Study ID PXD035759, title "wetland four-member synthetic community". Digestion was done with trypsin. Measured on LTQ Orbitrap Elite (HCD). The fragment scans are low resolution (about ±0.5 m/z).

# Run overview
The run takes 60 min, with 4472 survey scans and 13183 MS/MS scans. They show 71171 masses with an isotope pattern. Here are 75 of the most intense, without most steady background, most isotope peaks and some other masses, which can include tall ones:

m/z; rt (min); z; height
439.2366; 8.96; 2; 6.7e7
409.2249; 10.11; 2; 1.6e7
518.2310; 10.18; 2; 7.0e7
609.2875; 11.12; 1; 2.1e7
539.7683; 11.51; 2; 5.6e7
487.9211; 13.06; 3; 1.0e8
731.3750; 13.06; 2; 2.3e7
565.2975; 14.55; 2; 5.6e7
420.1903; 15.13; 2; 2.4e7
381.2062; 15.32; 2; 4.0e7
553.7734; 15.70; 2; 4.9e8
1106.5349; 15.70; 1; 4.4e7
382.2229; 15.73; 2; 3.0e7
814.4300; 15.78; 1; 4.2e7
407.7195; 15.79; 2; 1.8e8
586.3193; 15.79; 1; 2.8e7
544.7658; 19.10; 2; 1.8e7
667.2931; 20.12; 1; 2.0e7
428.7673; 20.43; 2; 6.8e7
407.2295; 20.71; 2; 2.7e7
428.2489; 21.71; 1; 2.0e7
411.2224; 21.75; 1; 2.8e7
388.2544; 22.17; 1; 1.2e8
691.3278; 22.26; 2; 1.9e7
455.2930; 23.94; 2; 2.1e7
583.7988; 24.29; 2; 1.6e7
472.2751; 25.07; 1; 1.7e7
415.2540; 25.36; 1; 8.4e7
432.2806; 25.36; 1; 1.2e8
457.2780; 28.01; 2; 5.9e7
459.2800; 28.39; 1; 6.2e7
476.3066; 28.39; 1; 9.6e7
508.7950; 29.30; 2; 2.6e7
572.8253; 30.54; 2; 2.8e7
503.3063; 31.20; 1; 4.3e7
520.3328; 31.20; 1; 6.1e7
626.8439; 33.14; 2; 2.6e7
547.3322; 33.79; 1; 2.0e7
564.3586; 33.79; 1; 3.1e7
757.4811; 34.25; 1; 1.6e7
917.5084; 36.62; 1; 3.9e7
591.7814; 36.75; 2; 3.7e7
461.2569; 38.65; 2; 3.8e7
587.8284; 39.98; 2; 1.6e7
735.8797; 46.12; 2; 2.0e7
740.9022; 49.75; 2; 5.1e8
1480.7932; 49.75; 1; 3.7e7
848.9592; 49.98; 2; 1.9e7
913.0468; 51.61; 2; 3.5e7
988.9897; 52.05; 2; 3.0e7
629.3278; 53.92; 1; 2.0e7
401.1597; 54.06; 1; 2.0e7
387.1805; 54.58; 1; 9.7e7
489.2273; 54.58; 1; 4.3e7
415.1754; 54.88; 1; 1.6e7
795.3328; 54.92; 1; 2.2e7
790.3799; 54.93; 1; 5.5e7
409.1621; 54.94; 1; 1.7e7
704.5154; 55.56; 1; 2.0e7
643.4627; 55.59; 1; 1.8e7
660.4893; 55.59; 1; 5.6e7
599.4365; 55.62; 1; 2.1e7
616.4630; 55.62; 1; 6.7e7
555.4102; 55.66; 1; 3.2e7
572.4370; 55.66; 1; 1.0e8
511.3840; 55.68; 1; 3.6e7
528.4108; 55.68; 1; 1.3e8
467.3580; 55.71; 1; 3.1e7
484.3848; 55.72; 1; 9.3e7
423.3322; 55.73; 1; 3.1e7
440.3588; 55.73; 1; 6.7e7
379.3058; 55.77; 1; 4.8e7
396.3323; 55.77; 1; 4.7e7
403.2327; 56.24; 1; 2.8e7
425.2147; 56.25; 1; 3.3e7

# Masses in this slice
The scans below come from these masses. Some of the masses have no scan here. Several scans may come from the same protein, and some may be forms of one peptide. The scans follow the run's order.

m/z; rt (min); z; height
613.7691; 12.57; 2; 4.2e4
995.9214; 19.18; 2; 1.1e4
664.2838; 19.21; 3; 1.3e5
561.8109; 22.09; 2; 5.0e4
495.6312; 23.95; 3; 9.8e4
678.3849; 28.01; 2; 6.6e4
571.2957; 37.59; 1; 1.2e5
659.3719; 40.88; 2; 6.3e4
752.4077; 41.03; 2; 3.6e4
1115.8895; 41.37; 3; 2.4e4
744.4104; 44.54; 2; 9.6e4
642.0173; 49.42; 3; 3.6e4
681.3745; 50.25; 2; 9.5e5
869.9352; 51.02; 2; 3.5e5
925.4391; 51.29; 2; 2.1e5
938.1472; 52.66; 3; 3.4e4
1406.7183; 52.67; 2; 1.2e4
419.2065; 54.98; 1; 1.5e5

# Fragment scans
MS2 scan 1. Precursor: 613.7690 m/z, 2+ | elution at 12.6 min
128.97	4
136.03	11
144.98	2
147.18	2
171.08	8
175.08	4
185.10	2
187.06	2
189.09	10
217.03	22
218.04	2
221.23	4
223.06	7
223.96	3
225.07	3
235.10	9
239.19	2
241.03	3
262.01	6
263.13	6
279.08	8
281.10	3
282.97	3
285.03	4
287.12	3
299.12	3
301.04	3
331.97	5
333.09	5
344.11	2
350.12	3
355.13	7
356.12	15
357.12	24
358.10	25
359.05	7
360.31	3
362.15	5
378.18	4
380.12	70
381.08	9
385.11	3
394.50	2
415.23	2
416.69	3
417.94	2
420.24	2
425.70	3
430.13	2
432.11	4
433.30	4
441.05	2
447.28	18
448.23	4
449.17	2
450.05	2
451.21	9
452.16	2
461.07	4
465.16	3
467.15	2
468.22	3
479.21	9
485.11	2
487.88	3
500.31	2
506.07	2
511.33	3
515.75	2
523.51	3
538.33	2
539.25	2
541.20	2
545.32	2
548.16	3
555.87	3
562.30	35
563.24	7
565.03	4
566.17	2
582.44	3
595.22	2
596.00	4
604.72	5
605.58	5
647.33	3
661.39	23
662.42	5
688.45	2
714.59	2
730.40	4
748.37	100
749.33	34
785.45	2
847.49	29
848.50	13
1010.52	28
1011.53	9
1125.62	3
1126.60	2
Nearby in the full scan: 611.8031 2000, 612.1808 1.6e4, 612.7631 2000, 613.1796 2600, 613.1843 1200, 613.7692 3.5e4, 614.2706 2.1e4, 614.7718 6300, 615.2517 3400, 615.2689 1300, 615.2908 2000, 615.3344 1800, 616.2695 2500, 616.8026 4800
Proposed peptide: TDM[Dioxidation]VSVDNASR, 90%
Protein: Large ribosomal subunit protein bL17 (rplQ, B8I809)
Marked peaks: y1 (175.08), y4 (447.28), y5 (562.30), y6 (661.39), y7 (748.37), y8 (847.49), y9 (1010.52), y10 (1125.62), b2 (217.03), b3 (380.12), b4 (479.21), y5-NH3 (545.32), y7-H2O (730.40), b3-H2O (362.15), b5-H2O (548.16), b6-H2O (647.33), a2 (189.09), a4 (451.21), b3 13C (381.08), y4 13C (448.23), y6 13C (662.42), y7 13C (749.33), y8 13C (848.50), y9 13C (1011.53), y10 13C (1126.60)

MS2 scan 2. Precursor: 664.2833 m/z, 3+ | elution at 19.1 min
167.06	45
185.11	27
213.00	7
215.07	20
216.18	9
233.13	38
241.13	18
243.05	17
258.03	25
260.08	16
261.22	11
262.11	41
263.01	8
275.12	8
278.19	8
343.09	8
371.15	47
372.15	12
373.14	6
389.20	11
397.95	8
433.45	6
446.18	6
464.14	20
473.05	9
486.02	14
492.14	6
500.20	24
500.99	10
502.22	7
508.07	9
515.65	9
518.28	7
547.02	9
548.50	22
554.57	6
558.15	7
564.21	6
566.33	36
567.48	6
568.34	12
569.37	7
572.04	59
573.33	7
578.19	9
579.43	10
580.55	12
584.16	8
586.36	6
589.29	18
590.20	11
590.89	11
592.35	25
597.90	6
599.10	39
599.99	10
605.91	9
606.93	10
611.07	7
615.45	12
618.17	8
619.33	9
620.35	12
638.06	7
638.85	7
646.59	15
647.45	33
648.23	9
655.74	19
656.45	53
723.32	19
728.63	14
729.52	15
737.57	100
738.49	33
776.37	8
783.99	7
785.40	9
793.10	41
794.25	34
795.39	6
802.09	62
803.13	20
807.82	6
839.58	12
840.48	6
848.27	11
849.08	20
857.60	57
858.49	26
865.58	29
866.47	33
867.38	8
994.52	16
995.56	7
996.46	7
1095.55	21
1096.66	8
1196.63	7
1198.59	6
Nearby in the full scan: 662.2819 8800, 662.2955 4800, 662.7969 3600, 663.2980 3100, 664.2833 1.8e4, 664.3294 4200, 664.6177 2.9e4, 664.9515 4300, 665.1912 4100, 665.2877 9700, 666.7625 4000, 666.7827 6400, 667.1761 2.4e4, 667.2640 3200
Proposed peptide: EMQEYNTTEAAMKSDDK, 99%
Protein: Uncharacterized protein (Ccel_1698, B8I2Q6)
Marked peaks: y2 (262.11), y4 (464.14), y5 (592.35), y6 (723.32), y7++ (397.95), y8++ (433.45), y9 (994.52), y10 (1095.55), y10++ (548.50), y11 (1196.63), y12++ (655.74), y13++ (737.57), y14++ (802.09), b3 (389.20), b4 (518.28), b14++ (807.82), y4-H2O (446.18), y7-H2O (776.37), b2-H2O (243.05), b3-H2O (371.15), b4-H2O (500.20), a2 (233.13), y11++ or b10++ (599.10), b15++ or y8 (865.58), b3-H2O 13C (372.15), y9 13C (995.56), y10 13C (1096.66)

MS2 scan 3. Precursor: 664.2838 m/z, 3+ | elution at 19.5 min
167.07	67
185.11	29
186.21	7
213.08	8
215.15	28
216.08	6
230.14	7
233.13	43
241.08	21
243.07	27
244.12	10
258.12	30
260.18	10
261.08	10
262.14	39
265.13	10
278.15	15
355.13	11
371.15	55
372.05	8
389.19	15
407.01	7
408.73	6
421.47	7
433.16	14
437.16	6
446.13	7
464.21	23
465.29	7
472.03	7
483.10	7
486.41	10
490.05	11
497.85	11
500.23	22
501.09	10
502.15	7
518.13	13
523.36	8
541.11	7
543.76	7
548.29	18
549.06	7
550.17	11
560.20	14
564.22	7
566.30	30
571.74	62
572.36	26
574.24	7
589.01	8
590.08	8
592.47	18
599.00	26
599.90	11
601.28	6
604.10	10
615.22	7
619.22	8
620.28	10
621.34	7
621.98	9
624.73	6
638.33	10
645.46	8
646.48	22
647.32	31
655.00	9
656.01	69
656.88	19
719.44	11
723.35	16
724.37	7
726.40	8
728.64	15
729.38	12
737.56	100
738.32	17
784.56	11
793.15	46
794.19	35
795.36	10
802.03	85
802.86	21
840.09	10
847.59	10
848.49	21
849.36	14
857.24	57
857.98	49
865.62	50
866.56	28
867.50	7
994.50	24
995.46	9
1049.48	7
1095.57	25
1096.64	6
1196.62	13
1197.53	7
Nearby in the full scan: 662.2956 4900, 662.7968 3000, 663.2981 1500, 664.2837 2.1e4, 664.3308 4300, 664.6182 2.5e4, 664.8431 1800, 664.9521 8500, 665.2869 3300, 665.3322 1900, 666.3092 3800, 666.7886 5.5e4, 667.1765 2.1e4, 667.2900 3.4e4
Same precursor as scan 2 and at about the same time. Shared peaks include that scan's y8++, y9, y10, y10++, y11, y12++, y13++ and y14++.
Proposed peptide: EMQEYNTTEAAMKSDDK, 99%
Protein: Uncharacterized protein (Ccel_1698, B8I2Q6)
Marked peaks: y2 (262.14), y4 (464.21), y6 (723.35), y8++ (433.16), y9 (994.50), y9++ (497.85), y10 (1095.57), y10++ (548.29), y11 (1196.62), y11++ (599.00), y12++ (656.01), y13++ (737.56), y14++ (802.03), b2 (261.08), b3 (389.19), b4 (518.13), b10 (1197.53), b15++ (865.62), y4-H2O (446.13), y5-H2O (574.24), b2-H2O (243.07), b3-H2O (371.15), b4-H2O (500.23), a2 (233.13), b3-H2O 13C (372.05), y4 13C (465.29), b4-H2O 13C (501.09), y6 13C (724.37), y9 13C (995.46), y10 13C (1096.64)

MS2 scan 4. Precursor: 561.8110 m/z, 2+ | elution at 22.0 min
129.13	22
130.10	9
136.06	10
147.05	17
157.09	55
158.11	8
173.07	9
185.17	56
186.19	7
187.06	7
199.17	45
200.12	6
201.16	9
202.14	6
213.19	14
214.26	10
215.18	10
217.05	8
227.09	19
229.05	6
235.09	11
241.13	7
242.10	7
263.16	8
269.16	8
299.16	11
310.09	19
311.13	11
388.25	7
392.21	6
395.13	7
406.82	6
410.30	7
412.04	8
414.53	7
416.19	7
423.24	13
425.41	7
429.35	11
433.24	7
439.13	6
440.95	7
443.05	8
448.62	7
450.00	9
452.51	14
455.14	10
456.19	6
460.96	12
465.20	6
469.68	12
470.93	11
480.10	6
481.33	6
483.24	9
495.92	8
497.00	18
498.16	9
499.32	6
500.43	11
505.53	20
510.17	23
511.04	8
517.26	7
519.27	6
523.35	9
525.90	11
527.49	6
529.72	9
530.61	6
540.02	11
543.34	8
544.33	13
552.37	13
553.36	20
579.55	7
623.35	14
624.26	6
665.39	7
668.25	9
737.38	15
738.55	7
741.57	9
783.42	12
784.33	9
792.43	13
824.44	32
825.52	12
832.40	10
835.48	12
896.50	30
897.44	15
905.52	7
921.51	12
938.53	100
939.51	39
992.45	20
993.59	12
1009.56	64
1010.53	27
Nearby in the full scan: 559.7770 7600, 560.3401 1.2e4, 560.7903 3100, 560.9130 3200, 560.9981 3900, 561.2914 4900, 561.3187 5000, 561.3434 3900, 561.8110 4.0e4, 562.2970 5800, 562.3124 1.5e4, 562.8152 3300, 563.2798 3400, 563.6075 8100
Proposed peptide: IANSNISLYK, 99%
Protein: SAM-dependent methyltransferase (Ccel_0543, B8I6N3)
Marked peaks: y1 (147.05), y2 (310.09), y3 (423.24), y4 (510.17), y5 (623.35), y6 (737.38), y7 (824.44), y8 (938.53), y9 (1009.56), b2 (185.17), b3 (299.16), y1-H2O (129.13), y9-NH3 (992.45), b5-NH3 (483.24), a2 (157.09), immonium Y (136.06), y4 13C (511.04), y5 13C (624.26), y6 13C (738.55), y7 13C (825.52), y8 13C (939.51), y9-NH3 13C (993.59), y9 13C (1010.53)

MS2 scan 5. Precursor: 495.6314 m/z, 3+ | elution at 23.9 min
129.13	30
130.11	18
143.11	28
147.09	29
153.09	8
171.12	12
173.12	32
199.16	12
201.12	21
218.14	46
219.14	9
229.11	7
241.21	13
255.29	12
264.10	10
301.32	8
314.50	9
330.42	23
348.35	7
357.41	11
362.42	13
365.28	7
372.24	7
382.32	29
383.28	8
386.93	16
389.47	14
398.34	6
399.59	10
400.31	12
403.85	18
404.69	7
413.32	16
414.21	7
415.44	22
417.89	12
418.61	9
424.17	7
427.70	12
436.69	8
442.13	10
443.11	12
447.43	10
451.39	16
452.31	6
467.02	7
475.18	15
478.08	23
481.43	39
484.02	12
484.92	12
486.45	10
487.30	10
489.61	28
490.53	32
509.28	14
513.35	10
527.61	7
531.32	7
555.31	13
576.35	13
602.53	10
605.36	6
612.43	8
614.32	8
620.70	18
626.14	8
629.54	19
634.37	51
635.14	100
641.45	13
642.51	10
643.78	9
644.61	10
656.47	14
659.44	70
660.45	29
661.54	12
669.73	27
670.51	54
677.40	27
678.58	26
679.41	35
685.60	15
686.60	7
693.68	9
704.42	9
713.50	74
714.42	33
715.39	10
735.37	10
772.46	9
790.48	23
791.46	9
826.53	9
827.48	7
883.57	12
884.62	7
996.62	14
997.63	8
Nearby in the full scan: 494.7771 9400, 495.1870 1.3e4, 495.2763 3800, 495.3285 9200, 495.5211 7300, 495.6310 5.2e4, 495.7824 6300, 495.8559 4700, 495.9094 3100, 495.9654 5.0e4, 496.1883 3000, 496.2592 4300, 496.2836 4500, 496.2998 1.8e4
Proposed peptide: LAALSKEIAVAVGSR, 40% / GLTKLQVLSINGNK, 20%
More than one peptide fits the precursor and some of the fragments.
Protein: YkgJ family cysteine cluster protein (DVU_3274, Q725Z9, Nitratidesulfovibrio vulgaris), if the peptide is right
Marked peaks, taking the likeliest candidate: y7 (659.44), y7++ (330.42), y8 (772.46), y8++ (386.93), y9++ (451.39), b7 (713.50), b7++ (357.41), b8 (826.53), b10 (996.62), b13++ (612.43), y4-H2O (400.31), b7-H2O++ (348.35), y7 13C (660.45), b7 13C (714.42), b10 13C (997.63)

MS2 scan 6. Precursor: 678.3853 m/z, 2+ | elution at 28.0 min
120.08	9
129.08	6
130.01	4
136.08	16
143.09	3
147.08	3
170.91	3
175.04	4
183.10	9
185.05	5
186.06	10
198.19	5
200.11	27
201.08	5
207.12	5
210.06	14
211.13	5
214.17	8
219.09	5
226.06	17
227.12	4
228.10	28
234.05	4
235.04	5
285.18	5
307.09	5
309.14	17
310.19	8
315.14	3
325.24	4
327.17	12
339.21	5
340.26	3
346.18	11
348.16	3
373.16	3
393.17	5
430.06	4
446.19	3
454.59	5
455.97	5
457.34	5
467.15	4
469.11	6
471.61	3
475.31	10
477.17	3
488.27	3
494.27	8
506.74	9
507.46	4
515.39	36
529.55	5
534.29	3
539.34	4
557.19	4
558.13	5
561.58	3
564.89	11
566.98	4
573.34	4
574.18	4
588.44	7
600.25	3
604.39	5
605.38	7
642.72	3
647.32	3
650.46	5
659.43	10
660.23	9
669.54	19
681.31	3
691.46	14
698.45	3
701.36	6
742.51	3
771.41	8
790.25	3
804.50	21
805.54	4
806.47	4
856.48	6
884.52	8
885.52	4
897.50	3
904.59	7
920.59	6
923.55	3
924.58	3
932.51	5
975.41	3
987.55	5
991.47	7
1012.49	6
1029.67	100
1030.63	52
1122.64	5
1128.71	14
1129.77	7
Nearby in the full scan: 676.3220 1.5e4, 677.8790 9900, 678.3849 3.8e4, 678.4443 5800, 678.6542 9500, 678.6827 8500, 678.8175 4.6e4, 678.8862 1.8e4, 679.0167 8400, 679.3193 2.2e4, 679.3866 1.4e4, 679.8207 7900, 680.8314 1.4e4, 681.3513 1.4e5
Proposed peptide: QVVPQLSSTIQR, 99%
Protein: inorganic diphosphatase (Ccel_0248, B8I555)
Marked peaks: y5 (604.39), y6 (691.46), y6++ (346.18), y7 (804.50), y8 (932.51), y9 (1029.67), y9++ (515.39), y10 (1128.71), y10++ (564.89), b2 (228.10), b3 (327.17), y2-H2O (285.18), b2-H2O (210.06), b3-H2O (309.14), b5-H2O (534.29), b9-NH3 (923.55), a2 (200.11), parent-H2O++ (669.54), y7 13C (805.54), y9 13C (1030.63), y10 13C (1129.77)

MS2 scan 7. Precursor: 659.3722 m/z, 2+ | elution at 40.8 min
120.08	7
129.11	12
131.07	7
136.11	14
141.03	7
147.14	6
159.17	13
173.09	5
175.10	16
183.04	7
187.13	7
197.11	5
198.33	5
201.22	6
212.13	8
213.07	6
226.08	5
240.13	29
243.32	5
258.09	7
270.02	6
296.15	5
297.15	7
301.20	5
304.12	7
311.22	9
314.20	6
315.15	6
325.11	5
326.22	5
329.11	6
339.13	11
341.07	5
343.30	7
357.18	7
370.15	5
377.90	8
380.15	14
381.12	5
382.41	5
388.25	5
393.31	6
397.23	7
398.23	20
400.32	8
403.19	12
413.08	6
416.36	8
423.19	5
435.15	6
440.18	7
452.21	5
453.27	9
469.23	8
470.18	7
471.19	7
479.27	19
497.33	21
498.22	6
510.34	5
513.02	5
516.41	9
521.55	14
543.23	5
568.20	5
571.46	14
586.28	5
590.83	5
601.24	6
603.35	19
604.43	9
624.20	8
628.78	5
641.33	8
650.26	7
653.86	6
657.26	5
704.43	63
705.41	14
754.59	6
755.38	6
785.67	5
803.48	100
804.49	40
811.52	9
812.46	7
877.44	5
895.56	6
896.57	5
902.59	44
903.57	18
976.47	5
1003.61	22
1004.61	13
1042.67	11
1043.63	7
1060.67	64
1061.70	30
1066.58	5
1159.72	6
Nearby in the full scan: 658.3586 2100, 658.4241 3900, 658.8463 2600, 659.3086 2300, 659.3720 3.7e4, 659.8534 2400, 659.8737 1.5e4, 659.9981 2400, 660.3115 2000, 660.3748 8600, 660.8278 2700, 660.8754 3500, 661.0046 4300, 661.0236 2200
Proposed peptide: unknown

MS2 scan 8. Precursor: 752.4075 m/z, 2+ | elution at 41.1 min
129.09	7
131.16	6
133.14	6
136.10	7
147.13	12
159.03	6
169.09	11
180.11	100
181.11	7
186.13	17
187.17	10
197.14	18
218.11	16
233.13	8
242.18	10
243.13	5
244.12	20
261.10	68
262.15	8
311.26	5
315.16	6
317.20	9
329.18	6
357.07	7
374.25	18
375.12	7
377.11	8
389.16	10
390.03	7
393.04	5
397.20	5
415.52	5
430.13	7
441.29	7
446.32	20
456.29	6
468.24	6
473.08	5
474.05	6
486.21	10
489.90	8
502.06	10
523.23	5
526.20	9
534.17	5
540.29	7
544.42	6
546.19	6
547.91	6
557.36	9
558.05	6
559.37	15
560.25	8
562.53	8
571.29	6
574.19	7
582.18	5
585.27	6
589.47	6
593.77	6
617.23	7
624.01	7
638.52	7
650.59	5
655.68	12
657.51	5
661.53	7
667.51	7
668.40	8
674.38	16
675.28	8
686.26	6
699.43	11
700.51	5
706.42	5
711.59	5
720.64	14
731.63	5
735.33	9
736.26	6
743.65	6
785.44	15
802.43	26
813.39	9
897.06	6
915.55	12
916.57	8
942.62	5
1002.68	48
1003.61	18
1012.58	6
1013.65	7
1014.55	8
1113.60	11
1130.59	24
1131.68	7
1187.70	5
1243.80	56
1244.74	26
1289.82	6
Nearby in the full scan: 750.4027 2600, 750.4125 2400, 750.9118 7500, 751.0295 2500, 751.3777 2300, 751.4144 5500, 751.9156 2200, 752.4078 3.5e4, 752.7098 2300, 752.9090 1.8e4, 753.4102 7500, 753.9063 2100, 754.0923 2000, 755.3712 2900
Proposed peptide: IM[Oxidation]LQSIQDLEVAK, 99%
Protein: Protein translocase subunit SecD (secD, B8I6M6)
Marked peaks: y1 (147.13), y2 (218.11), y3 (317.20), y4 (446.32), y5 (559.37), y6 (674.38), y7 (802.43), y8 (915.55), y9 (1002.68), y9++ (502.06), y10 (1130.59), y11 (1243.80), b2 (261.10), b3 (374.25), b10 (1187.70), y1-H2O (129.09), y7-NH3 (785.44), y10-NH3 (1113.60), b2-NH3 (244.12), b5-H2O (571.29), b7-NH3 (813.39), a2 (233.13), y6 13C (675.28), y8 13C (916.57), y9 13C (1003.61), y10 13C (1131.68), y11 13C (1244.74)

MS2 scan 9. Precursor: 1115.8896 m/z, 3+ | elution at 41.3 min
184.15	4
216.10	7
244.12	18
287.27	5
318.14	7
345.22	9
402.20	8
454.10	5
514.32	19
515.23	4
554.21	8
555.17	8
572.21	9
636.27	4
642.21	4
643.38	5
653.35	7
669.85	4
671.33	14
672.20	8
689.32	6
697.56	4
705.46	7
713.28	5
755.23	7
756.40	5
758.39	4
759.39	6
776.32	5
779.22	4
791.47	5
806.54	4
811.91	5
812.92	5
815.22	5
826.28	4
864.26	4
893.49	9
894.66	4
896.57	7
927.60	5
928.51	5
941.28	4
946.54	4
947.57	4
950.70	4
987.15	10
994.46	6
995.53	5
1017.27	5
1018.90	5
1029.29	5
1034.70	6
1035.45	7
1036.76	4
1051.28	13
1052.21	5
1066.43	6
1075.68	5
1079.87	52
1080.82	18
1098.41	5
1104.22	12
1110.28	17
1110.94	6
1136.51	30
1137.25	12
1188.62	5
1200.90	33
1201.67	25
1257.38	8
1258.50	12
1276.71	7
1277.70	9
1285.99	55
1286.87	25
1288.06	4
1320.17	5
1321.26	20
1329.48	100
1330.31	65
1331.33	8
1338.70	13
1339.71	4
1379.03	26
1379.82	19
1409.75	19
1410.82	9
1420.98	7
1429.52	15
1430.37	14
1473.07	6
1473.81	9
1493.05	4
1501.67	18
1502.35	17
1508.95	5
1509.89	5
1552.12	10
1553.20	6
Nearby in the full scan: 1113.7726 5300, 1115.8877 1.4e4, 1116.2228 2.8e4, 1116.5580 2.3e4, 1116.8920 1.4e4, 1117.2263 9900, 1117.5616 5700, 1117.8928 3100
Proposed peptide: NETGSTVSGLEIGQSTYLVAGTSVTHNQPVNGK, 99%
Protein: Ig domain protein group 2 domain protein (Ccel_2642, B8I6X4)
Marked peaks: y3 (318.14), y5 (514.32), y8 (893.49), y9 (994.46), y13 (1338.70), y14 (1409.75), y15 (1508.95), y19++ (987.15), y20++ (1051.28), y21++ (1079.87), y22++ (1136.51), y23++ (1200.90), y24++ (1257.38), y25++ (1285.99), y26++ (1329.48), y27++ (1379.03), y28++ (1429.52), y29++ (1473.07), y30++ (1501.67), y31++ (1552.12), b2 (244.12), b3 (345.22), b4 (402.20), b7 (689.32), b8 (776.32), b10 (946.54), b12 (1188.62), b6-H2O (572.21), b7-H2O (671.33), b8-H2O (758.39), b8-NH3 (759.39), b10-H2O (928.51), a2 (216.10), parent-H2O+++ (1110.28), y5 13C (515.23), y8 13C (894.66), y13 13C (1339.71), y14 13C (1410.82), y15 13C (1509.89)

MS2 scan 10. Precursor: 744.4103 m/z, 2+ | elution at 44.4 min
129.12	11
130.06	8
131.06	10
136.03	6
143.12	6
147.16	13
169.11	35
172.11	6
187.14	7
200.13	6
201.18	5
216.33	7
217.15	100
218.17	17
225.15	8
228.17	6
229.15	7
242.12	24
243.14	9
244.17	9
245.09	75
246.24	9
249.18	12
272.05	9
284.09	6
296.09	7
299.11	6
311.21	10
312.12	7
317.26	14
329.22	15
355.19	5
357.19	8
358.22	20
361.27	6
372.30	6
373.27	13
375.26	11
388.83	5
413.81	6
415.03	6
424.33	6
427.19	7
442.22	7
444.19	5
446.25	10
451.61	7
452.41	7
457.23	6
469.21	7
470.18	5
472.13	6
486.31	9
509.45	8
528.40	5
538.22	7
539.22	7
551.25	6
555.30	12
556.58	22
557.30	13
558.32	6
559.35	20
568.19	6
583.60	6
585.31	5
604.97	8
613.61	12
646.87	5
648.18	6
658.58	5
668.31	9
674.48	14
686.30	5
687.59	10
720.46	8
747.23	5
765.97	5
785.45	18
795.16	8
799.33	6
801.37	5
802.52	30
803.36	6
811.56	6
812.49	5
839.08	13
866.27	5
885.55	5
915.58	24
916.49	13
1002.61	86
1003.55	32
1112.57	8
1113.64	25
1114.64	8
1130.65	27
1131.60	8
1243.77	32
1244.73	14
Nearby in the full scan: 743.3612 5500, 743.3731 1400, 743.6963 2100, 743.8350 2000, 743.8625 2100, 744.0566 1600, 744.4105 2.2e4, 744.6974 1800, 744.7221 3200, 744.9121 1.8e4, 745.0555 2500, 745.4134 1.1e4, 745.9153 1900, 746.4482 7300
Against scan 8, this peptide measures about 15.99 Da lighter. The peaks in common include that scan's y4, y5, y6, y7, y8, y9, y10 and y11. Moved by the same mass: that scan's b2 to 245.09, b3 to 358.22.
Proposed peptide: IMLQSIQDLEVAK, 99%
Protein: Protein translocase subunit SecD (secD, B8I6M6)
Marked peaks: y1 (147.16), y2 (218.17), y3 (317.26), y4 (446.25), y5 (559.35), y6 (674.48), y7 (802.52), y8 (915.58), y9 (1002.61), y10 (1130.65), y11 (1243.77), b2 (245.09), b3 (358.22), b4 (486.31), y1-H2O (129.12), y2-H2O (200.13), y7-NH3 (785.45), y10-H2O (1112.57), y10-NH3 (1113.64), b4-NH3 (469.21), b5-H2O (555.30), a2 (217.15), y7 13C (803.36), y8 13C (916.49), y9 13C (1003.55), y10-NH3 13C (1114.64), y10 13C (1131.60), y11 13C (1244.73)

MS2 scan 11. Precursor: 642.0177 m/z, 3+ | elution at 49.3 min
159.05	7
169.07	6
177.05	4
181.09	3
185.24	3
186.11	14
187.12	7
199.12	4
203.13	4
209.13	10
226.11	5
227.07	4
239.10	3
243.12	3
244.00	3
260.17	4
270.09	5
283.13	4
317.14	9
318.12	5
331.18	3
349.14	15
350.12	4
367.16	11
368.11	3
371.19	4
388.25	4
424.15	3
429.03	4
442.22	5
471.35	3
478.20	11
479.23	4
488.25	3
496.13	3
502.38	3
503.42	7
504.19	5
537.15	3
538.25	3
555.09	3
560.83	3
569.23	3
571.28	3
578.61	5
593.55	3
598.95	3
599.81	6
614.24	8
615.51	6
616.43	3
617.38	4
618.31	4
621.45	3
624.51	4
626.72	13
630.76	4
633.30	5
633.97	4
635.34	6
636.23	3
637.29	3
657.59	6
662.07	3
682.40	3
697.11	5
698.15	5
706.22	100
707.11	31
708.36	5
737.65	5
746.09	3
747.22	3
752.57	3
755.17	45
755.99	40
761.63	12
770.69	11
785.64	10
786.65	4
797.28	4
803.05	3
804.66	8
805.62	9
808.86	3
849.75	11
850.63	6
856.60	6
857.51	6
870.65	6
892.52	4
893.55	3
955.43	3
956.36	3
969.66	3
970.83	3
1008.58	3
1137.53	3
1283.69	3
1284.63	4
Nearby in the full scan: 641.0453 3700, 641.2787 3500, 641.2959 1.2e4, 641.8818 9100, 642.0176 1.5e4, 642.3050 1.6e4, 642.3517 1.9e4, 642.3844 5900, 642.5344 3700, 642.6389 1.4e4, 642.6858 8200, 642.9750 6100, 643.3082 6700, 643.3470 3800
Proposed peptide: EPGTEPSAGELAGLINKIK, 99%
Protein: Periplasmic solute binding protein (Ccel_1156, B8I013)
Marked peaks: y2 (260.17), y3 (388.25), y4 (502.38), y5 (615.51), y7 (785.64), y8 (856.60), y9 (969.66), y12++ (614.24), y14++ (706.22), y15++ (770.69), y17++ (849.75), b10 (955.43), b10++ (478.20), y15-H2O++ (761.63), b2-H2O (209.13), b4-H2O or y10+++ (367.16), y7 13C (786.65), b10 13C (956.36)

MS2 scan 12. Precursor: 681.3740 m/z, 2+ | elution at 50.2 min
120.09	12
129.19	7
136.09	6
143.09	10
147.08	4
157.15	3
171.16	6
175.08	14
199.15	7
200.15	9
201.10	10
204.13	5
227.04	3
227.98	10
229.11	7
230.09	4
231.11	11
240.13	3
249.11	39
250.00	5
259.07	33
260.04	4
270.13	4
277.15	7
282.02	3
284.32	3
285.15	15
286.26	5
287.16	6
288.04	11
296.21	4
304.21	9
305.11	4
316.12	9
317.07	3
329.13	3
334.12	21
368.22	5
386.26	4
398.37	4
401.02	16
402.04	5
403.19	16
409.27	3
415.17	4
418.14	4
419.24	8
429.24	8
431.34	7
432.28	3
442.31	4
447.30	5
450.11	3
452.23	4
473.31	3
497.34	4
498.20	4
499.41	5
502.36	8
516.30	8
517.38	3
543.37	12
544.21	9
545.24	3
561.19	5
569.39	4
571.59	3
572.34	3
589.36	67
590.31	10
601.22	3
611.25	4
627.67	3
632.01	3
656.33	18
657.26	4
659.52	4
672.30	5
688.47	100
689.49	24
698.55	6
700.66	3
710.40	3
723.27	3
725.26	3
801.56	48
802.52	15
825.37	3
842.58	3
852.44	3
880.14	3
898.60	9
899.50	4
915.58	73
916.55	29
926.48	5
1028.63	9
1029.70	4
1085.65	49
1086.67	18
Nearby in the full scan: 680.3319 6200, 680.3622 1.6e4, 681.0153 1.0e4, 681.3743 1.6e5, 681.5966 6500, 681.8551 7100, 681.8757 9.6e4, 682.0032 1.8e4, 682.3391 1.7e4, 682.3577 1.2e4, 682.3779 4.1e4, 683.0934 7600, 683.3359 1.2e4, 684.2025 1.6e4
Proposed peptide: EFGLNIVSVVER, 99%
Protein: Periplasmic solute binding protein (Ccel_1156, B8I013)
Marked peaks: y1 (175.08), y2 (304.21), y3 (403.19), y4 (502.36), y5 (589.36), y6 (688.47), y7 (801.56), y8 (915.58), y9 (1028.63), y10 (1085.65), b2 (277.15), b3 (334.12), b4 (447.30), b5 (561.19), y1-H2O (157.15), y2-NH3 (287.16), y3-NH3 (386.26), y8-NH3 (898.60), b2-H2O (259.07), b3-H2O (316.12), b4-H2O (429.24), b6-H2O (656.33), a2 (249.11), a4 (419.24), b5-H2O or y10++ (543.37), immonium F (120.09), y5 13C (590.31), y6 13C (689.49), y7 13C (802.52), y8-NH3 13C (899.50), y8 13C (916.55), y9 13C (1029.70), y10 13C (1086.67)

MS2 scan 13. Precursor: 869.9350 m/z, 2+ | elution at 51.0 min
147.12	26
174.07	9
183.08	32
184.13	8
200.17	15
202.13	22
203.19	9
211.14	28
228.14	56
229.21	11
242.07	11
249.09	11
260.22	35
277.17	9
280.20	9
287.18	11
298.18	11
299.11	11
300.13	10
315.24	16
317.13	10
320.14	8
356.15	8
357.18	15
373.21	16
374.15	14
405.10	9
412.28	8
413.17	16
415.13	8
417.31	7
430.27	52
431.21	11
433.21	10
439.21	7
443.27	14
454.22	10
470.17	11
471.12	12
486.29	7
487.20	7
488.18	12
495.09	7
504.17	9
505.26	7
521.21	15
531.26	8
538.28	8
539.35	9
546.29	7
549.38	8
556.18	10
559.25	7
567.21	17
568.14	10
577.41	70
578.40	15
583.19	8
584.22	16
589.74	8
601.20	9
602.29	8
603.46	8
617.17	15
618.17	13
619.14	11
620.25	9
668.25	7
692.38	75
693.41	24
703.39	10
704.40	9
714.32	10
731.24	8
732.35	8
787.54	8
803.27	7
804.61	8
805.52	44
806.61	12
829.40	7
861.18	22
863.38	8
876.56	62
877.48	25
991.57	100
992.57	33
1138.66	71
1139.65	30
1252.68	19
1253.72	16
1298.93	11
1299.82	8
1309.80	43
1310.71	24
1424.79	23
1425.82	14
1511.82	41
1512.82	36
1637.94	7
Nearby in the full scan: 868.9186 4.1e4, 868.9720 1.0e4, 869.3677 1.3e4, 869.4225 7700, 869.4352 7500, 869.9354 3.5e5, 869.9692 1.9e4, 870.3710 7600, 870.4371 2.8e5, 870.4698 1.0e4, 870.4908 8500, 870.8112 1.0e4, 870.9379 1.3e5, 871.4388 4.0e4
Proposed peptide: LNSDGNFDAIDFGLLK, 99%
Protein: cellulase (Ccel_1551, B8I277)
Marked peaks: y1 (147.12), y2 (260.22), y3 (373.21), y5 (577.41), y6 (692.38), y7 (805.52), y8 (876.56), y9 (991.57), y10 (1138.66), y11 (1252.68), y12 (1309.80), y13 (1424.79), y14 (1511.82), b2 (228.14), b3 (315.24), b5 (487.20), b6 (601.20), b8 (863.38), y5-H2O (559.25), y7-H2O (787.54), y15-H2O++ (804.61), b2-NH3 (211.14), b3-NH3 (298.18), b4-NH3 (413.17), b5-NH3 (470.17), b6-H2O (583.19), b6-NH3 (584.22), b7-NH3 (731.24), a2 (200.17), a3 (287.18), b4 or y4 (430.27), parent-H2O++ (861.18), y5 13C (578.40), y6 13C (693.41), y7 13C (806.61), y8 13C (877.48), y9 13C (992.57), y10 13C (1139.65), y11 13C (1253.72), y12 13C (1310.71), y13 13C (1425.82), y14 13C (1512.82)

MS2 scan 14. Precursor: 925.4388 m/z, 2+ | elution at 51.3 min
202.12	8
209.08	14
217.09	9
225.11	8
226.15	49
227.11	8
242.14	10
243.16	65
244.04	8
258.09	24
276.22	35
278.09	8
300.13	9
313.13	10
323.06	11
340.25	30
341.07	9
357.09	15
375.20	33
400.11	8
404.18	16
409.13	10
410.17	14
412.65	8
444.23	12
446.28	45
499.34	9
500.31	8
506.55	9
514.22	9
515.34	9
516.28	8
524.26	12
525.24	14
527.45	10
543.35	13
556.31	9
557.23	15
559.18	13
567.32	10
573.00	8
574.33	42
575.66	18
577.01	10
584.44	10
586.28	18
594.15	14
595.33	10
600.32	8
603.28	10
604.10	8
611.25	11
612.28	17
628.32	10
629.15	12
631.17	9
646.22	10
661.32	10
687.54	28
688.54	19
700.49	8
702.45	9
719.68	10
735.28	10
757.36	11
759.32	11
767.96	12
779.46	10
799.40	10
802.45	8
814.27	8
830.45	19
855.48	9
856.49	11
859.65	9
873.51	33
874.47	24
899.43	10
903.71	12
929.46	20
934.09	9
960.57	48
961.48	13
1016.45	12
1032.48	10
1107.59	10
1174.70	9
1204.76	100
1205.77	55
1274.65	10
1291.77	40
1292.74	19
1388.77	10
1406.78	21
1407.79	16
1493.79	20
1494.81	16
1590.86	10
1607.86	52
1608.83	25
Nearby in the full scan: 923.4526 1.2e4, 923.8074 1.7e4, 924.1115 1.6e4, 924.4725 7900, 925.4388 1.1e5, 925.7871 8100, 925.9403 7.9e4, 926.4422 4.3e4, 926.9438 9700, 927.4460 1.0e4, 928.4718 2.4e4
Proposed peptide: NQNSDSPFSWLQAVEK, 99%
Protein: Flagellar assembly factor FliW (fliW, B8I4D2)
Marked peaks: y2 (276.22), y3 (375.20), y4 (446.28), y5 (574.33), y6 (687.54), y7 (873.51), y8 (960.57), y9 (1107.59), y10 (1204.76), y11 (1291.77), y12 (1406.78), y13 (1493.79), y14 (1607.86), b2 (243.16), b3 (357.09), b4 (444.23), b5 (559.18), b6 (646.22), y7-H2O (855.48), y7-NH3 (856.49), y12-H2O (1388.77), b2-H2O (225.11), b2-NH3 (226.15), b3-NH3 (340.25), b6-H2O (628.32), y7 13C (874.47), y8 13C (961.48), y10 13C (1205.77), y11 13C (1292.74), y12 13C (1407.79), y13 13C (1494.81), y14 13C (1608.83)

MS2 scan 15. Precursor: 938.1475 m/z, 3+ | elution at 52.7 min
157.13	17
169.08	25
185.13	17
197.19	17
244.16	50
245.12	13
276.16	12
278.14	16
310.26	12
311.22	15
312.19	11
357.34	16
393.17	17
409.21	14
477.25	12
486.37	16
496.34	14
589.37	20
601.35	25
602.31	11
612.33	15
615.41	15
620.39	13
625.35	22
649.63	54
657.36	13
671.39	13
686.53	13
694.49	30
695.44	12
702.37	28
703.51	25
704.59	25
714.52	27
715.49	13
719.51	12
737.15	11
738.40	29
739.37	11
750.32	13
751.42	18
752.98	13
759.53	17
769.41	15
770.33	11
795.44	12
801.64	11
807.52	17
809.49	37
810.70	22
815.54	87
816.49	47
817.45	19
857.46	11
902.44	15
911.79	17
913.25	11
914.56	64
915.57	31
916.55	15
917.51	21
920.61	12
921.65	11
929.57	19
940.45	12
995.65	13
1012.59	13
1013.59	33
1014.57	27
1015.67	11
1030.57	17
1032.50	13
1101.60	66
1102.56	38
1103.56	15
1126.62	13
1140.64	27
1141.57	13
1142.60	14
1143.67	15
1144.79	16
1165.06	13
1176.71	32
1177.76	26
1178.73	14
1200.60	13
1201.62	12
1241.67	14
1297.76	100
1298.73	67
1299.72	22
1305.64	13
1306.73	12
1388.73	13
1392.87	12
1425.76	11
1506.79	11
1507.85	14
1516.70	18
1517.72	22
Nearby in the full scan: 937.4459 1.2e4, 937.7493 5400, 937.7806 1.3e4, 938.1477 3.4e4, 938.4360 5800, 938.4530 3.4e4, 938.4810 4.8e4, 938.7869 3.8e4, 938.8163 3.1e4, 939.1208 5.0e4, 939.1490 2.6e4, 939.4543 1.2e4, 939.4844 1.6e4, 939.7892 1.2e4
Proposed peptide: YNDPVLLNTIYNSEYVVTLDELPK, 99%
Protein: cellulase (Ccel_1551, B8I277)
Marked peaks: y2 (244.16), y3 (357.34), y4 (486.37), y5 (601.35), y6 (714.52), y8 (914.56), y9 (1013.59), y10 (1176.71), y11 (1305.64), y13 (1506.79), b2 (278.14), b3 (393.17), b5 (589.37), b6 (702.37), b8 (929.57), b9 (1030.57), b10 (1143.67), b13 (1507.85), y9-H2O (995.65), b9-H2O (1012.59), b10-NH3 (1126.62), y7 or b7 (815.54), y5 13C (602.31), y6 13C (715.49), y8 13C (915.57), y9 13C (1014.57), y10 13C (1177.76)

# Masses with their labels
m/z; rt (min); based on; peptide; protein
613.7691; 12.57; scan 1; TDM[Dioxidation]VSVDNASR; rplQ
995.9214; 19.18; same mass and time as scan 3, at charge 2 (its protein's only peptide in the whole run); EMQEYNTTEAAMKSDDK; Uncharacterized protein (B8I2Q6) (rests on one peptide)
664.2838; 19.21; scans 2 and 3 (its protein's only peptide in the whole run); EMQEYNTTEAAMKSDDK; Uncharacterized protein (B8I2Q6) (rests on one peptide)
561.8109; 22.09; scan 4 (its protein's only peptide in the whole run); IANSNISLYK; SAM-dependent methyltransferase (B8I6N3) (rests on one peptide)
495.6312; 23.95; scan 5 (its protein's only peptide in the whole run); LAALSKEIAVAVGSR (only a guess); YkgJ family cysteine cluster protein (Q725Z9), if the peptide is right (rests on one peptide)
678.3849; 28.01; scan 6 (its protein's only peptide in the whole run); QVVPQLSSTIQR; inorganic diphosphatase (B8I555) (rests on one peptide)
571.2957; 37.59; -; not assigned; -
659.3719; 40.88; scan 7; not assigned; -
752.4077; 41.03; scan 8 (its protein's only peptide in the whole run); IM[Oxidation]LQSIQDLEVAK; secD (rests on one peptide)
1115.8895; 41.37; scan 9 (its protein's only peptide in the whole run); NETGSTVSGLEIGQSTYLVAGTSVTHNQPVNGK; Ig domain protein group 2 domain protein (B8I6X4) (rests on one peptide)
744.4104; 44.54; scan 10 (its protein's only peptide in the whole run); IMLQSIQDLEVAK; secD (rests on one peptide)
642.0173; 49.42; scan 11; EPGTEPSAGELAGLINKIK; Periplasmic solute binding protein (B8I013)
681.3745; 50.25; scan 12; EFGLNIVSVVER; Periplasmic solute binding protein (B8I013)
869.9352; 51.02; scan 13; LNSDGNFDAIDFGLLK; cellulase (B8I277)
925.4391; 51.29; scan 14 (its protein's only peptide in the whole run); NQNSDSPFSWLQAVEK; fliW (rests on one peptide)
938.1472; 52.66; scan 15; YNDPVLLNTIYNSEYVVTLDELPK; cellulase (B8I277)
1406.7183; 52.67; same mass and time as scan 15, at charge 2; YNDPVLLNTIYNSEYVVTLDELPK; cellulase (B8I277)
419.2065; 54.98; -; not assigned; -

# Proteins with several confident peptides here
- Scans 11 and 12: 2 peptides of Periplasmic solute binding protein (Ccel_1156, B8I013). These scans cover residues 207-237 of its 303 residues.
- Scans 13 and 15: 2 peptides of cellulase (Ccel_1551, B8I277). These scans cover residues 486-509 and 524-539 of its 583 residues.